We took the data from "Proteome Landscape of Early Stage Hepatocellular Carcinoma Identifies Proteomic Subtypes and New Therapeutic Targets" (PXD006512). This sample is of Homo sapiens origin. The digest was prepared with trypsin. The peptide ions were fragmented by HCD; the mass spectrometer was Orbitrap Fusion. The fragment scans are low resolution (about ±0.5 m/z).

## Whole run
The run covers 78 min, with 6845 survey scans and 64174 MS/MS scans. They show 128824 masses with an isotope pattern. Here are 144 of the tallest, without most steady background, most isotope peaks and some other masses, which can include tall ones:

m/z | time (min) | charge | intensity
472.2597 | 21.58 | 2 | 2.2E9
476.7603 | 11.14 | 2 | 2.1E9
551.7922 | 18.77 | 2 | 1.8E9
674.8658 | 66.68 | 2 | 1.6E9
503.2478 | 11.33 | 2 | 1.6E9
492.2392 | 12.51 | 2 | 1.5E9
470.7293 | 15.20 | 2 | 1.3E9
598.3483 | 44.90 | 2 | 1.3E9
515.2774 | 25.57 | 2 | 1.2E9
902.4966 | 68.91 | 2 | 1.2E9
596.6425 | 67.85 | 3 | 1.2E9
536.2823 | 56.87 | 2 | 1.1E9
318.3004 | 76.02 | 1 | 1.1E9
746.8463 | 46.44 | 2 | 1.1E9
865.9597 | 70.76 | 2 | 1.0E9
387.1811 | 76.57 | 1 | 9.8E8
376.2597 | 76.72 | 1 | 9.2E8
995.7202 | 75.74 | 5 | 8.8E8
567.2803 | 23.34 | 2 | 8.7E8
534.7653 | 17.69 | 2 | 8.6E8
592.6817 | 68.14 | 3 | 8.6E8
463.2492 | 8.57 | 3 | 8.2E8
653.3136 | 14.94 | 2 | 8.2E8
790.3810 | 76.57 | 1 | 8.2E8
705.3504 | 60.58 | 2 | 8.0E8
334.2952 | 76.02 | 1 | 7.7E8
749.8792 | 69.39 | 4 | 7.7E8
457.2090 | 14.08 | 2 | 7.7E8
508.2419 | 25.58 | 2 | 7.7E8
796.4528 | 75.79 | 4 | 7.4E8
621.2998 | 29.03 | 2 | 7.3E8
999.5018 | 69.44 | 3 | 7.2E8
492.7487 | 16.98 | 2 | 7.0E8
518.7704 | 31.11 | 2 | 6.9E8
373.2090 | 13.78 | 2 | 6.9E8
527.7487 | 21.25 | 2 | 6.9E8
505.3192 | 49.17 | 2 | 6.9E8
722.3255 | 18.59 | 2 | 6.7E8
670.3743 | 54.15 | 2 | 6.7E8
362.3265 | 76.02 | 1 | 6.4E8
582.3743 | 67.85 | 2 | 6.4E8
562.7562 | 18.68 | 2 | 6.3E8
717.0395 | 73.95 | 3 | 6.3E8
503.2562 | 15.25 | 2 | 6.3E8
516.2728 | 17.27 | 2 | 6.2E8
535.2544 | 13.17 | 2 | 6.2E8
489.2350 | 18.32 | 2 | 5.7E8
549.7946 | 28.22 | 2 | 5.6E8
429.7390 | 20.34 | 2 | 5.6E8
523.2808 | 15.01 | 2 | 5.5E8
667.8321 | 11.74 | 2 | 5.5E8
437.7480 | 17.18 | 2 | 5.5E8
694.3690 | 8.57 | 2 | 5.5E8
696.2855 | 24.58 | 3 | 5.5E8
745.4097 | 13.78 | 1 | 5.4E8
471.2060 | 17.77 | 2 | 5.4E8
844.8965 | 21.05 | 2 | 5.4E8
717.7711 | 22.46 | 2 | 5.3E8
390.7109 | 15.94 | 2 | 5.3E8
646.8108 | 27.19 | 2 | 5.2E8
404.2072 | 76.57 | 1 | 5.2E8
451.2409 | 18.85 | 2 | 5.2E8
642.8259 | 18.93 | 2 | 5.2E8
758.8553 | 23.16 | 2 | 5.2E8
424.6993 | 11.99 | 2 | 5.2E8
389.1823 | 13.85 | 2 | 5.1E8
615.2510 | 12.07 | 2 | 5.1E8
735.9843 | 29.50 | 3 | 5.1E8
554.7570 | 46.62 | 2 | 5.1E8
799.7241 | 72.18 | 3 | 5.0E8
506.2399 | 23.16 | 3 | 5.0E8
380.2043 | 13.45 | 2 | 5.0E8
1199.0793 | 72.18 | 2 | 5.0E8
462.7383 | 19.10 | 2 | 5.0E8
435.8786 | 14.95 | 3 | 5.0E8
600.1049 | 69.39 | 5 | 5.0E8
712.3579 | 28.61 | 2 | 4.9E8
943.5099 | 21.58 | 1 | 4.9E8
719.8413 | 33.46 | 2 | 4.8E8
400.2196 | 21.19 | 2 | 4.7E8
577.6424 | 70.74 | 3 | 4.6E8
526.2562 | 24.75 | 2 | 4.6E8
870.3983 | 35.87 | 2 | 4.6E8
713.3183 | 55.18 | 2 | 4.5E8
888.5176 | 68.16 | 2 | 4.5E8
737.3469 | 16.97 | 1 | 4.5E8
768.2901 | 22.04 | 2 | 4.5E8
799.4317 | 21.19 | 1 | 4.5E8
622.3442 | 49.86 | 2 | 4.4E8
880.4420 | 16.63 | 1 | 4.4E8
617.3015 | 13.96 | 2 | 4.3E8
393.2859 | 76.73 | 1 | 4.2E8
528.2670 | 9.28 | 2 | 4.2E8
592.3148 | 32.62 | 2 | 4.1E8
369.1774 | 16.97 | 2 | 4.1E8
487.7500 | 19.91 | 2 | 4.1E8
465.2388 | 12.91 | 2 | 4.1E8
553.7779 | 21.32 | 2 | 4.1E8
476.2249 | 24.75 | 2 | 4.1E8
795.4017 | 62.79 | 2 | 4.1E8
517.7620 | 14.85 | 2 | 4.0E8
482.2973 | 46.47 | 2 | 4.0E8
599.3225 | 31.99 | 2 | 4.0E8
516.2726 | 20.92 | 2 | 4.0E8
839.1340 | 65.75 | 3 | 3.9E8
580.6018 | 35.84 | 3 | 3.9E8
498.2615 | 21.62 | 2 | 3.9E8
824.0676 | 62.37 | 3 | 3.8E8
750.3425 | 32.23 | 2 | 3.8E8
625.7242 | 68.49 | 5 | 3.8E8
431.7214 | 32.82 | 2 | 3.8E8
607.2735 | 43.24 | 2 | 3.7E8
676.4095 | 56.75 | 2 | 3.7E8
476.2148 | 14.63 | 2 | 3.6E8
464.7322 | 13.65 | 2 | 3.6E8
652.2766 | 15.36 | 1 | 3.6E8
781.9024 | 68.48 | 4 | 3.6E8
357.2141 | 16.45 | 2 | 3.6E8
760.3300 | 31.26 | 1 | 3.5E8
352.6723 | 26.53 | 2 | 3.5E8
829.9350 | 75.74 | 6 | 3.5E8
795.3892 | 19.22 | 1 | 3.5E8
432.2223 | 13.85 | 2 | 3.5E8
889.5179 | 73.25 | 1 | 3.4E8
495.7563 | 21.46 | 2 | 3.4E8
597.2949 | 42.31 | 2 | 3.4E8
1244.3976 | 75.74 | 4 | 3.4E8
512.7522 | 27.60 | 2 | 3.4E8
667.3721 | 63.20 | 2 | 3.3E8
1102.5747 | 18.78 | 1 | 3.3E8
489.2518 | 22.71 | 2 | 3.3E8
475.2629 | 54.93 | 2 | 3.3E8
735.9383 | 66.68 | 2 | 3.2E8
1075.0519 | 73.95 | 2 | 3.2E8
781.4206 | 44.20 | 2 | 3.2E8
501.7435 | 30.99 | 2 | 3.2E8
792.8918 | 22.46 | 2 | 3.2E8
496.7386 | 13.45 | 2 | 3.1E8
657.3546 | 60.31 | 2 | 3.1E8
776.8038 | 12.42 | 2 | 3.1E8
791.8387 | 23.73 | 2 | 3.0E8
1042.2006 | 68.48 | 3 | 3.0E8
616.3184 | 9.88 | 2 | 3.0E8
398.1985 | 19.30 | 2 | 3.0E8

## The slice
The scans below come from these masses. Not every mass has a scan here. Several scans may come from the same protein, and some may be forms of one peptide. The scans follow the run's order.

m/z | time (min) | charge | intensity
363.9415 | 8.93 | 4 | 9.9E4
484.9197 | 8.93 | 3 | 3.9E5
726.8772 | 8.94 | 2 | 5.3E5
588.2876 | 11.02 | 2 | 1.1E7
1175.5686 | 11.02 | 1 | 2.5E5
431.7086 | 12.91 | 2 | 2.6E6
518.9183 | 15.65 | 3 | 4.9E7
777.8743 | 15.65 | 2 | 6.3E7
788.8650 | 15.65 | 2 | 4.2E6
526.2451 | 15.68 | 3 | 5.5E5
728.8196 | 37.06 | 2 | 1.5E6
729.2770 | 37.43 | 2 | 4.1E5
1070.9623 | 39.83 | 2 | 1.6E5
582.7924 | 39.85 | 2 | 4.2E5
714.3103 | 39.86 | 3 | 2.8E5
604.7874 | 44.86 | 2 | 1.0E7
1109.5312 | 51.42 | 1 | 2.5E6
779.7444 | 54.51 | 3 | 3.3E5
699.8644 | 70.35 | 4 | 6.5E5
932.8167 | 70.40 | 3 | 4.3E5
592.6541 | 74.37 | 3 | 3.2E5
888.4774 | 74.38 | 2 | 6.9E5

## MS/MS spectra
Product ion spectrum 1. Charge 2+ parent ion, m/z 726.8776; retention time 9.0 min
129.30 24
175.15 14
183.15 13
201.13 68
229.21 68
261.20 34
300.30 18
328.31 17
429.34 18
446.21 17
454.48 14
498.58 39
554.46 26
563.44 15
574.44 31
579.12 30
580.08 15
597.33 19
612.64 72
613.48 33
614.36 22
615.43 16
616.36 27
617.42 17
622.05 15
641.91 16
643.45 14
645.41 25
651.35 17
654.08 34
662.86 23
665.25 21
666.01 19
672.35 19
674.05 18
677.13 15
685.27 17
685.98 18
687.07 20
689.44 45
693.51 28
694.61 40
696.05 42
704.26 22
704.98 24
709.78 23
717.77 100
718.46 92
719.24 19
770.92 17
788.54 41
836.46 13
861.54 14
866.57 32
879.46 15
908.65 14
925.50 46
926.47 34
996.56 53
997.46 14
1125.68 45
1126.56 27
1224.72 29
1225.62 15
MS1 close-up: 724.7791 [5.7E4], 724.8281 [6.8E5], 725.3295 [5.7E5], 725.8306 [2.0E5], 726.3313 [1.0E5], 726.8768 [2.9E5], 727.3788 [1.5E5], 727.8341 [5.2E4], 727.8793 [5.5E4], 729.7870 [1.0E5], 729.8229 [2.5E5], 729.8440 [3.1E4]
Top candidate: EVVEAHVDQK[Carbamidomethyl]NK (fairly confident)
Protein: Glutamine amidotransferase-like class 1 domain-containing protein 3, mitochondrial (GATD3, P0DPI2)
Fragment annotation: {"261.20": "y2+", "446.21": "y3+", "574.44": "y4+", "689.44": "y5+", "788.54": "y6+", "925.50": "y7+", "996.56": "y8+", "1125.68": "y9+", "563.44": "y9++", "1224.72": "y10+", "229.21": "b2+", "328.31": "b3+", "879.46": "b8+", "654.08": "b11++", "861.54": "b8-H2O+", "201.13": "a2+", "300.30": "a3+", "429.34": "a4+ or y3-NH3+", "717.77": "precursor-H2O++", "926.47": "y7+ 13C", "997.46": "y8+ 13C", "1126.56": "y9+ 13C", "1225.62": "y10+ 13C"}

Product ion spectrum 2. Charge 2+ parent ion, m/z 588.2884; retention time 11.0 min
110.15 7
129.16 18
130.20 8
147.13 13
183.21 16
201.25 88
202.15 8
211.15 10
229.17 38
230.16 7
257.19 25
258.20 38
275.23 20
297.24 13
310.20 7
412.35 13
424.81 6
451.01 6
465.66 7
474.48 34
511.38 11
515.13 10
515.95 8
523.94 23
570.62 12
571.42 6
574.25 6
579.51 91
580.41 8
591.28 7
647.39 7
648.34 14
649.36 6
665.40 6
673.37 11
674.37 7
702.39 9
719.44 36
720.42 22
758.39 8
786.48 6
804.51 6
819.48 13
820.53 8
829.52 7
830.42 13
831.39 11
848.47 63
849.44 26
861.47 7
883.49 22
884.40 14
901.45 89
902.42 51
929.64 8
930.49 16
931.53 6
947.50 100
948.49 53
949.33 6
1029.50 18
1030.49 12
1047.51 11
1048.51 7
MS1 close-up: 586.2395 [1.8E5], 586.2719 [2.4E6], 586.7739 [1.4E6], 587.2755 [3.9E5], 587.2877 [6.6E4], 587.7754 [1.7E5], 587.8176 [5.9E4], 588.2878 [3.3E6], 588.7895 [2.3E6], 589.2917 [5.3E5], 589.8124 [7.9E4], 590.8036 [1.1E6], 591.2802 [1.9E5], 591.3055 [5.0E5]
Compared with scan 1, the neutral mass is about 277.18 Da lighter. Shared peaks include that scan's b2+. Moved by the same mass: scan 1's y5+ to 412.35 (y3+ here), y6+ to 511.38 (y4+ here), y7+ to 648.34 (y5+ here), y8+ to 719.44 (y6+ here), y9+ to 848.47 (y7+ here).
Top candidate: EVVEAHVDQK, carrying a sodium ion in place of a proton (+21.982 Da) at an undetermined site (fairly confident)
Protein: Glutamine amidotransferase-like class 1 domain-containing protein 3, mitochondrial (GATD3, P0DPI2)
Fragment annotation: {"147.13": "y1+", "275.23": "y2+", "412.35": "y3+", "511.38": "y4+", "648.34": "y5+", "719.44": "y6+", "848.47": "y7+", "424.81": "y7++", "947.50": "y8+", "474.48": "y8++", "523.94": "y9++", "229.17": "b2+", "665.40": "b6+", "901.45": "b8+", "1029.50": "b9+", "129.16": "y1-H2O+", "257.19": "y2-H2O+", "258.20": "y2-NH3+", "702.39": "y6-NH3+", "830.42": "y7-H2O+", "930.49": "y8-NH3+", "211.15": "b2-H2O+", "310.20": "b3-H2O+", "647.39": "b6-H2O+", "883.49": "b8-H2O+", "201.25": "a2+", "579.51": "precursor-H2O++", "110.15": "Imm-H", "649.36": "y5+ 13C", "720.42": "y6+ 13C", "849.44": "y7+ 13C", "884.40": "b8-H2O+ 13C", "902.42": "b8+ 13C", "931.53": "y8-NH3+ 13C", "948.49": "y8+ 13C", "1030.49": "b9+ 13C"}

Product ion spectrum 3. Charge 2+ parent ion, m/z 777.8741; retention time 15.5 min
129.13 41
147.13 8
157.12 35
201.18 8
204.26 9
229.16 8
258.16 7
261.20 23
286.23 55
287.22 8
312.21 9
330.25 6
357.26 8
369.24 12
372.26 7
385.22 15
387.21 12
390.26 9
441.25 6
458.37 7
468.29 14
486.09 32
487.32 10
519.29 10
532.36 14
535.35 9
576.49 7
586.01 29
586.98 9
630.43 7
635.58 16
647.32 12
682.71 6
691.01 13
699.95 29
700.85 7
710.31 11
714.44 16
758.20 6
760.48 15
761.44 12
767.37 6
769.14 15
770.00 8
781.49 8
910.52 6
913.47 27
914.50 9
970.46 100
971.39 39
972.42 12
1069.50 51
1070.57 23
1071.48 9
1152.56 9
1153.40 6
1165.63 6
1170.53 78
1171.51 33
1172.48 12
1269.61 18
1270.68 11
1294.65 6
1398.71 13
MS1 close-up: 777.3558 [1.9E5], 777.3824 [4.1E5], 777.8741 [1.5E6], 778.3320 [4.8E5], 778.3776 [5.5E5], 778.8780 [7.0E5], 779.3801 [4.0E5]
Top candidate: GVEVTVGHEQEEGGK (confident)
Protein: Glutamine amidotransferase-like class 1 domain-containing protein 3, mitochondrial (GATD3, P0DPI2)
Fragment annotation: {"147.13": "y1+", "204.26": "y2+", "261.20": "y3+", "390.26": "y4+", "519.29": "y5+", "647.32": "y6+", "913.47": "y8+", "970.46": "y9+", "1069.50": "y10+", "535.35": "y10++", "1170.53": "y11+", "586.01": "y11++", "1269.61": "y12+", "635.58": "y12++", "1398.71": "y13+", "699.95": "y13++", "157.12": "b2+", "286.23": "b3+", "385.22": "b4+", "1165.63": "b11+", "1294.65": "b12+", "372.26": "y4-H2O+", "630.43": "y6-NH3+", "758.20": "y7-H2O+", "1152.56": "y11-H2O+", "691.01": "y13-H2O++", "468.29": "b5-H2O+", "129.13": "a2+", "258.16": "a3+", "357.26": "a4+", "458.37": "a5+", "486.09": "y9++ or b5+", "769.14": "precursor-H2O++", "914.50": "y8+ 13C", "971.39": "y9+ 13C", "1070.57": "y10+ 13C", "1153.40": "y11-H2O+ 13C", "1171.51": "y11+ 13C", "1270.68": "y12+ 13C"}

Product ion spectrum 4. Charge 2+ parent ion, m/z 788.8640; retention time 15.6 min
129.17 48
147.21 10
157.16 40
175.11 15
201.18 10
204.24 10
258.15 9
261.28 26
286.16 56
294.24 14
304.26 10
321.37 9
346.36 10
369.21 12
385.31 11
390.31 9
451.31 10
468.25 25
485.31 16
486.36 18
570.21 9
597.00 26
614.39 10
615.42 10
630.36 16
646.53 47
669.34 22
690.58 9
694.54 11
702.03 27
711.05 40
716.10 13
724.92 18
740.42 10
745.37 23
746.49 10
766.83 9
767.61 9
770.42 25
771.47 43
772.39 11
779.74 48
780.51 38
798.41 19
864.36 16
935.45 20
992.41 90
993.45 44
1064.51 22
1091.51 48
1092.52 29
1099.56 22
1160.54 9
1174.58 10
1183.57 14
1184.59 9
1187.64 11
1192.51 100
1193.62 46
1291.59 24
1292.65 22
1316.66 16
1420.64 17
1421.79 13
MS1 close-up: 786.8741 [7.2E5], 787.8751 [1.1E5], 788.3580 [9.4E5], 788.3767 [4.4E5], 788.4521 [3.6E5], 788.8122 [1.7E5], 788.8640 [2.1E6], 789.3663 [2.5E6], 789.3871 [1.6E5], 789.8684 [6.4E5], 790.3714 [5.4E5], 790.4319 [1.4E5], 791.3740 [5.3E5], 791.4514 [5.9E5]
Relative to scan 3, the neutral mass is about 21.98 Da heavier. Shared peaks include scan 3's b2+, b3+, b4+, y1+, y2+, y3+ and y4+. Shifted by that mass: scan 3's b11+ to 1187.64, b12+ to 1316.66, y6+ to 669.34, y8+ to 935.45, y9+ to 992.41.
Top candidate: GVEVTVGHEQEEGGK and a sodium ion in place of a proton (+21.982 Da), position not fixed by the fragments (fairly confident)
Protein: Glutamine amidotransferase-like class 1 domain-containing protein 3, mitochondrial (GATD3, P0DPI2)
Fragment annotation: {"147.21": "y1+", "204.24": "y2+", "261.28": "y3+", "390.31": "y4+", "669.34": "y6+", "798.41": "y7+", "935.45": "y8+", "992.41": "y9+", "1091.51": "y10+", "1192.51": "y11+", "597.00": "y11++", "1291.59": "y12+", "646.53": "y12++", "1420.64": "y13+", "711.05": "y13++", "157.16": "b2+", "286.16": "b3+", "385.31": "b4+", "486.36": "b5+", "1187.64": "b11+", "1316.66": "b12+", "1174.58": "y11-H2O+", "702.03": "y13-H2O++", "468.25": "b5-H2O+", "129.17": "a2+", "258.15": "a3+", "614.39": "a7+", "779.74": "precursor-H2O++", "993.45": "y9+ 13C", "1092.52": "y10+ 13C", "1193.62": "y11+ 13C", "1292.65": "y12+ 13C", "1421.79": "y13+ 13C"}

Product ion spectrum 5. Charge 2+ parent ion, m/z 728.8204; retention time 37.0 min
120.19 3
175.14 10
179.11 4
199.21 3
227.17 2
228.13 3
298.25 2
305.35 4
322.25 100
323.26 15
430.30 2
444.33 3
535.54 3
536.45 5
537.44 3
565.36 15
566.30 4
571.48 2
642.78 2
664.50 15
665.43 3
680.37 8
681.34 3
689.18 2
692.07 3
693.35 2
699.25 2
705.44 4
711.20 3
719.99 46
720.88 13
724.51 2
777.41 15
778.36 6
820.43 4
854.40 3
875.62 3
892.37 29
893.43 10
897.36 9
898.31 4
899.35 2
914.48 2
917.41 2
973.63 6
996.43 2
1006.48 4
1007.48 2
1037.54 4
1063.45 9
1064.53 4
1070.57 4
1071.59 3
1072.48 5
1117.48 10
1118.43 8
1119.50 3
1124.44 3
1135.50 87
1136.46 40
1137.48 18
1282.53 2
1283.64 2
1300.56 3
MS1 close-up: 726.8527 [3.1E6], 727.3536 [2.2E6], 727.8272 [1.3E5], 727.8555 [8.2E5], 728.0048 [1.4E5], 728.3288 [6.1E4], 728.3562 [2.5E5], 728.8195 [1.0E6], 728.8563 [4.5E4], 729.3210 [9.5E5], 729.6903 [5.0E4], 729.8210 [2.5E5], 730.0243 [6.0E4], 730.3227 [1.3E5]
Top candidate: ESVQVPDDQDFR, carrying a sodium ion in place of a proton (+21.982 Da) at an undetermined site (fairly confident)
Protein: START domain-containing protein 10 (STARD10, Q9Y365)
Fragment annotation: {"175.14": "y1+", "322.25": "y2+", "565.36": "y4+", "680.37": "y5+", "914.48": "y7+", "571.48": "y9++", "664.50": "y11++", "444.33": "b4+", "777.41": "b7+", "892.37": "b8+", "1135.50": "b10+", "1282.53": "b11+", "897.36": "y7-NH3+", "996.43": "y8-NH3+", "1124.44": "y9-NH3+", "199.21": "b2-H2O+", "298.25": "b3-H2O+", "1117.48": "b10-H2O+", "719.99": "precursor-H2O++", "120.19": "Imm-F", "566.30": "y4+ 13C", "681.34": "y5+ 13C", "778.36": "b7+ 13C", "893.43": "b8+ 13C", "898.31": "y7-NH3+ 13C", "1136.46": "b10+ 13C", "1283.64": "b11+ 13C"}

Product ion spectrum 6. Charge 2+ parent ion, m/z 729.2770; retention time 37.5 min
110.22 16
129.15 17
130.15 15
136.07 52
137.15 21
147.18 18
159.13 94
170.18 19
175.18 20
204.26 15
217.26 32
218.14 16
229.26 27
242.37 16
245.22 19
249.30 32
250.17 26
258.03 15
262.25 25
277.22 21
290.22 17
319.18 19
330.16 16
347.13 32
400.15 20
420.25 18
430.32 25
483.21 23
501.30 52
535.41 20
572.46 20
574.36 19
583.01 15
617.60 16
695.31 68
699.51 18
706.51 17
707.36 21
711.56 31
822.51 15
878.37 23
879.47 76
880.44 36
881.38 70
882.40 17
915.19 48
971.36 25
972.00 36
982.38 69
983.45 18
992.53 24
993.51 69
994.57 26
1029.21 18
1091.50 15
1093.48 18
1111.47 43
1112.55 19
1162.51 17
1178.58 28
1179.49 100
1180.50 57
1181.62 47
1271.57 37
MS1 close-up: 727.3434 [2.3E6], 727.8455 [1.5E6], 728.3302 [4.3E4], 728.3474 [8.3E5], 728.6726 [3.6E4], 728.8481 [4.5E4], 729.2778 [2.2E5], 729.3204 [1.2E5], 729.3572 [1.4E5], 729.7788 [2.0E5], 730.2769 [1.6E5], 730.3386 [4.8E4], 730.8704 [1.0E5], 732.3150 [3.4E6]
Top candidate: WC[Carbamidomethyl]ETWC[Carbamidomethyl]DDASK (confident)
Protein: UDP-glucose:glycoprotein glucosyltransferase 1 (UGGT1, Q9NYU2)
Fragment annotation: {"147.18": "y1+", "420.25": "y4+", "535.41": "y5+", "695.31": "y6+", "881.38": "y7+", "982.38": "y8+", "1111.47": "y9+", "1271.57": "y10+", "347.13": "b2+", "129.15": "y1-H2O+", "1093.48": "y9-H2O+", "330.16": "b2-NH3+", "319.18": "a2+", "882.40": "y7+ 13C", "983.45": "y8+ 13C", "1112.55": "y9+ 13C"}

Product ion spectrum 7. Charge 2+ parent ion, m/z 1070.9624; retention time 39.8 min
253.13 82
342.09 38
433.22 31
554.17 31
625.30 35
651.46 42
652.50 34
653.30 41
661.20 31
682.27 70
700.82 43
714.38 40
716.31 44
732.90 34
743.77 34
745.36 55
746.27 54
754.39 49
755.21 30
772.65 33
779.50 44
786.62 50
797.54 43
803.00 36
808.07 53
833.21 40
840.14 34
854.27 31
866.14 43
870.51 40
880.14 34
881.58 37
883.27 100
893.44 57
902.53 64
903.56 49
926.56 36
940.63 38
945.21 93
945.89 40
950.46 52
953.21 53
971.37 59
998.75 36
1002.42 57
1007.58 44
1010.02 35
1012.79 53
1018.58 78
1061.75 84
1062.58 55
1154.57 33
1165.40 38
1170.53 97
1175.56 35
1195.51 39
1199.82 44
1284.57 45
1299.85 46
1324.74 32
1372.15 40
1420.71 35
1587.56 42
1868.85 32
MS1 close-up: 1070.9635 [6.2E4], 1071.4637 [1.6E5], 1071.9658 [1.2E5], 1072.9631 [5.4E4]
Top candidate: HDSGLDSMKDEEYEQMVK (fairly confident)
Protein: NF-kappa-B inhibitor alpha (NFKBIA, P25963)
Fragment annotation: {"797.54": "y6+", "926.56": "y7+", "1170.53": "y9+", "945.21": "y16++", "1002.42": "y17++", "253.13": "b2+", "625.30": "b6+", "971.37": "b9+", "1061.75": "precursor-H2O++"}

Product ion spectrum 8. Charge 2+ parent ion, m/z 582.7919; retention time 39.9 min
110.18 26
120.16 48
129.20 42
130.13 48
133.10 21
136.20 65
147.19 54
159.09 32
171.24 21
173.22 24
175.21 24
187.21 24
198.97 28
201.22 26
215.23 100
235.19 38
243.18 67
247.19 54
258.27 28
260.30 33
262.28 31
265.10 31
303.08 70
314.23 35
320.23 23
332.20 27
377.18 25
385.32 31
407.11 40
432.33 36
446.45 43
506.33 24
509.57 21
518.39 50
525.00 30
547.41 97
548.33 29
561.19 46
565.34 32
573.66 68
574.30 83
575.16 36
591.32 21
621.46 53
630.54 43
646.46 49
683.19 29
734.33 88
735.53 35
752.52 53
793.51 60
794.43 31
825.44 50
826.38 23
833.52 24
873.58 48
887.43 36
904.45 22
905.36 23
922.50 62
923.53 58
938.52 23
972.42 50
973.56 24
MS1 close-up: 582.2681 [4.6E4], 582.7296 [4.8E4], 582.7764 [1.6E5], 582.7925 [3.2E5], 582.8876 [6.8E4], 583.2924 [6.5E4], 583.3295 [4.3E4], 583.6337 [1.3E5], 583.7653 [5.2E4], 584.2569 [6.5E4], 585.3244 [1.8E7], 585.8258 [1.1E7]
Top candidate: EPIDIEEGIK + a sodium ion in place of a proton (+21.982 Da) (site open) (fairly confident)
Protein: Succinate--CoA ligase [ADP-forming] subunit beta, mitochondrial (SUCLA2, Q9P2R7)
Fragment annotation: {"147.19": "y1+", "260.30": "y2+", "446.45": "y4+", "825.44": "y7+", "938.52": "y8+", "518.39": "y9++", "905.36": "b8+", "129.20": "y1-H2O+", "509.57": "y9-H2O++", "198.97": "a2+", "573.66": "precursor-H2O++", "826.38": "y7+ 13C"}

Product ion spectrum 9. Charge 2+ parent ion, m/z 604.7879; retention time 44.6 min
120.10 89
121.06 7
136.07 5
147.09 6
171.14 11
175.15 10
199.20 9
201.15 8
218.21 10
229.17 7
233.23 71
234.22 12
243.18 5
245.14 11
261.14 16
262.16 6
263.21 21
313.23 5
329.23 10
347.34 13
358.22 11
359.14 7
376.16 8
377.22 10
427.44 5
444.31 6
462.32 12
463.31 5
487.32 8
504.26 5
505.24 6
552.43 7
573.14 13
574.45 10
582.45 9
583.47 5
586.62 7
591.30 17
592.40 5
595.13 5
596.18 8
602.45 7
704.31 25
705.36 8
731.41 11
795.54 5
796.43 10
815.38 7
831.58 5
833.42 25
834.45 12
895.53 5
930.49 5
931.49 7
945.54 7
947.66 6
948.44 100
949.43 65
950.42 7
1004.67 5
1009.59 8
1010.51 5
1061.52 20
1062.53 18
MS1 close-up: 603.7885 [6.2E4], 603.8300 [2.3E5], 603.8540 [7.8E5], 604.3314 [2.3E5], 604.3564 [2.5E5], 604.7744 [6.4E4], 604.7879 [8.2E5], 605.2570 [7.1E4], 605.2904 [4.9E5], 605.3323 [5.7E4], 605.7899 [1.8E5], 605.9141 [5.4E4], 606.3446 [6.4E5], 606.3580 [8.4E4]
Top candidate: FLDELEDEAK (confident)
Protein: Cytochrome c oxidase assembly factor 3 homolog, mitochondrial (COA3, Q9Y2R0)
Fragment annotation: {"147.09": "y1+", "218.21": "y2+", "347.34": "y3+", "462.32": "y4+", "591.30": "y5+", "704.31": "y6+", "833.42": "y7+", "948.44": "y8+", "1061.52": "y9+", "261.14": "b2+", "376.16": "b3+", "505.24": "b4+", "1062.53": "b9+", "201.15": "y2-NH3+", "329.23": "y3-H2O+", "444.31": "y4-H2O+", "815.38": "y7-H2O+", "930.49": "y8-H2O+", "931.49": "y8-NH3+", "243.18": "b2-H2O+", "358.22": "b3-H2O+", "487.32": "b4-H2O+", "233.23": "a2+", "463.31": "y4+ 13C", "592.40": "y5+ 13C", "705.36": "y6+ 13C", "834.45": "y7+ 13C", "949.43": "y8+ 13C"}

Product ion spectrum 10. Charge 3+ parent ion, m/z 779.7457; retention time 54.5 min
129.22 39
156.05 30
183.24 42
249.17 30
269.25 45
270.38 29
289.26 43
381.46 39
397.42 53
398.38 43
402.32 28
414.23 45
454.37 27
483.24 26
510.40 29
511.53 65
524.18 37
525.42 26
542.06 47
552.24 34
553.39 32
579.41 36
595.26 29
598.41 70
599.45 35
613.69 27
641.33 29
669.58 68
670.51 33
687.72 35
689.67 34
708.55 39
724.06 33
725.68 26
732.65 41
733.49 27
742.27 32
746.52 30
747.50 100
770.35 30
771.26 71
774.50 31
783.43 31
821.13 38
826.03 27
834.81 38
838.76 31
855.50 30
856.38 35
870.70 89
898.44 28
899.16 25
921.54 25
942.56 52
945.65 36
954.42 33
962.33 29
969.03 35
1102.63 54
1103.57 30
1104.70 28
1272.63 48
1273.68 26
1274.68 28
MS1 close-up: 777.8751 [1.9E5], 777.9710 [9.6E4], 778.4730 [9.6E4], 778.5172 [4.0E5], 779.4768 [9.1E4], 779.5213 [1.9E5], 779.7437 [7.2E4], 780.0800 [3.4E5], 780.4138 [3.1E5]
Top candidate: EFHQAGK[Carbamidomethyl]PIGLC[Carbamidomethyl]C[Carbamidomethyl]IAPVLAAK (leaning)
Protein: Glutamine amidotransferase-like class 1 domain-containing protein 3, mitochondrial (GATD3, P0DPI2), if the peptide is right
Fragment annotation: {"289.26": "y3+", "402.32": "y4+", "598.41": "y6+", "669.58": "y7+", "942.56": "y9+", "1102.63": "y10+", "552.24": "y10++", "1272.63": "y12+", "742.27": "y14++", "898.44": "y17++", "962.33": "y18++", "414.23": "b3+", "855.50": "b7+", "870.70": "b15++", "595.26": "b5-H2O+", "249.17": "a2+", "826.03": "b14-H2O++ or y15-NH3++", "834.81": "y15++ or b14++", "599.45": "y6+ 13C", "670.51": "y7+ 13C", "1103.57": "y10+ 13C", "1273.68": "y12+ 13C"}

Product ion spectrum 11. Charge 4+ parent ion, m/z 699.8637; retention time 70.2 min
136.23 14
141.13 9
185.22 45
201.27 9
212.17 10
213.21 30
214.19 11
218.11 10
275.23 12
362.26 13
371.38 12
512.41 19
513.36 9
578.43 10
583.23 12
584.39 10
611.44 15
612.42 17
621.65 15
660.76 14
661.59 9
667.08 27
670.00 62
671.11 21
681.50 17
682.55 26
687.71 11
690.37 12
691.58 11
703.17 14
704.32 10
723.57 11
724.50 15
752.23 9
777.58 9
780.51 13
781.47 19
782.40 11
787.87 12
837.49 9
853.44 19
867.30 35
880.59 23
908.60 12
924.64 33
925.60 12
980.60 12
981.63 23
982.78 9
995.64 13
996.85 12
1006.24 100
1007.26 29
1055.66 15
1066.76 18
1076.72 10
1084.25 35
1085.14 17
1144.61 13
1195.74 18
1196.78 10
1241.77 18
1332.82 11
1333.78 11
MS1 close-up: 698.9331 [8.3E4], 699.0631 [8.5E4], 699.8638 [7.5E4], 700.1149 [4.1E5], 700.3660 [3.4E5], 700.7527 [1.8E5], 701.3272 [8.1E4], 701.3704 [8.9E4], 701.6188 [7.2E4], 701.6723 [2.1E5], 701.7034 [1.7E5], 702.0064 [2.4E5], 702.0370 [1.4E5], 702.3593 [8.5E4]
Top candidate: LVLSGC[Carbamidomethyl]GVYDGTEIHEASAILVHLSR (confident)
Protein: Glutamine amidotransferase-like class 1 domain-containing protein 3, mitochondrial (GATD3, P0DPI2)
Fragment annotation: {"512.41": "y4+", "611.44": "y5+", "724.50": "y6+", "837.49": "y7+", "908.60": "y8+", "995.64": "y9+", "1066.76": "y10+", "1195.74": "y11+", "1332.82": "y12+", "667.08": "y12++", "723.57": "y13++", "787.87": "y14++", "867.30": "y16++", "924.64": "y17++", "1006.24": "y18++", "1055.66": "y19++", "1084.25": "y20++", "213.21": "b2+", "980.60": "b19++", "612.42": "b6-H2O+", "185.22": "a2+", "136.23": "Imm-Y", "1196.78": "y11+ 13C"}

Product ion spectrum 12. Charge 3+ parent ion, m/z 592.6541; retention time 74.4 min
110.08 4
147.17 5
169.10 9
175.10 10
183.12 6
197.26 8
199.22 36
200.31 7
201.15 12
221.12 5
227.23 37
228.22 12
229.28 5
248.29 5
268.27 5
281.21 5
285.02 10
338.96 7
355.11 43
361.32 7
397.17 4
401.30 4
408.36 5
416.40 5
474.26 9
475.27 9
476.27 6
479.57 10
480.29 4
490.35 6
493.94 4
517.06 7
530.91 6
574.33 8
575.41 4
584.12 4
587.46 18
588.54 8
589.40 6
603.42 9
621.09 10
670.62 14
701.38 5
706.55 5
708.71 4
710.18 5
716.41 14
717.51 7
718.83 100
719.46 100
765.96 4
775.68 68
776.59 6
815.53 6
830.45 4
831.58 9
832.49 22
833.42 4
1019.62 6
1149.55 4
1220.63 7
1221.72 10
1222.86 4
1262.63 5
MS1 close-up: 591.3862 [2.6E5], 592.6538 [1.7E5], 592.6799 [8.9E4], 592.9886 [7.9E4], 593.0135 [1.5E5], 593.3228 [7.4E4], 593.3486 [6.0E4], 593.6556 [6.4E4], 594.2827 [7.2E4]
Top candidate: LLIPVAEGMNEIWLR plus a sodium ion in place of a proton (+21.982 Da), site not determined (fairly confident)
Protein: Fermitin family homolog 2 (FERMT2, Q96AC1)
Fragment annotation: {"175.10": "y1+", "474.26": "y3+", "587.46": "y4+", "716.41": "y5+", "830.45": "y6+", "621.09": "y10++", "670.62": "y11++", "718.83": "y12++", "775.68": "y13++", "227.23": "b2+", "815.53": "b8+", "408.36": "b8++", "530.91": "b10++", "199.22": "a2+", "588.54": "y4+ 13C", "717.51": "y5+ 13C"}

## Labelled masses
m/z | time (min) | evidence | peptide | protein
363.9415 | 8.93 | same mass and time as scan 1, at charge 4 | EVVEAHVDQK[Carbamidomethyl]NK | GATD3
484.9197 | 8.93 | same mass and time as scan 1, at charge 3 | EVVEAHVDQK[Carbamidomethyl]NK | GATD3
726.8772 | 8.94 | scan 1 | EVVEAHVDQK[Carbamidomethyl]NK | GATD3
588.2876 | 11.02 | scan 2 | EVVEAHVDQK, carrying a sodium ion in place of a proton (+21.982 Da) at an undetermined site | GATD3
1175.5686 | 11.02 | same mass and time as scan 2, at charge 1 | EVVEAHVDQK + a sodium ion in place of a proton (+21.982 Da) (site open) | GATD3
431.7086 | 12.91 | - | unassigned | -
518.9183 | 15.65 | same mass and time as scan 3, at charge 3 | GVEVTVGHEQEEGGK | GATD3
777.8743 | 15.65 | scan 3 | GVEVTVGHEQEEGGK | GATD3
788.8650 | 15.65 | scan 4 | GVEVTVGHEQEEGGK plus a sodium ion in place of a proton (+21.982 Da), site not determined | GATD3
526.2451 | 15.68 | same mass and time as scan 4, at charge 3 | GVEVTVGHEQEEGGK, carrying a sodium ion in place of a proton (+21.982 Da) at an undetermined site | GATD3
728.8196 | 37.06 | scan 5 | ESVQVPDDQDFR with a sodium ion in place of a proton (+21.982 Da); the site is not settled | STARD10
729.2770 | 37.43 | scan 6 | WC[Carbamidomethyl]ETWC[Carbamidomethyl]DDASK | UGGT1
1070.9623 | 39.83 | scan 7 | HDSGLDSMKDEEYEQMVK | NFKBIA
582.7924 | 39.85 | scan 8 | EPIDIEEGIK with a sodium ion in place of a proton (+21.982 Da) (unlocalised) | SUCLA2
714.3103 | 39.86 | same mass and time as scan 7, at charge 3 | HDSGLDSMKDEEYEQMVK | NFKBIA
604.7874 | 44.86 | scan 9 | FLDELEDEAK | COA3
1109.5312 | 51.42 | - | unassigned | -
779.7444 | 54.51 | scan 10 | EFHQAGK[Carbamidomethyl]PIGLC[Carbamidomethyl]C[Carbamidomethyl]IAPVLAAK (uncertain) | GATD3, if the peptide is right
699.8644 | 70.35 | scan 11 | LVLSGC[Carbamidomethyl]GVYDGTEIHEASAILVHLSR | GATD3
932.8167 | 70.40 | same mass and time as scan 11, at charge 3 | LVLSGC[Carbamidomethyl]GVYDGTEIHEASAILVHLSR | GATD3
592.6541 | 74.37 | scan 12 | LLIPVAEGMNEIWLR + a sodium ion in place of a proton (+21.982 Da) (site open) | FERMT2
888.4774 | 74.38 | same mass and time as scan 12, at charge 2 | LLIPVAEGMNEIWLR and a sodium ion in place of a proton (+21.982 Da), position not fixed by the fragments | FERMT2

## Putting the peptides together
- Scans 1, 2, 3, 4 and 11: 4 peptides of Glutamine amidotransferase-like class 1 domain-containing protein 3, mitochondrial (GATD3, P0DPI2). These scans cover residues 47-72, 189-203 and 224-235 of its 268 residues. Scan 10 may belong here too.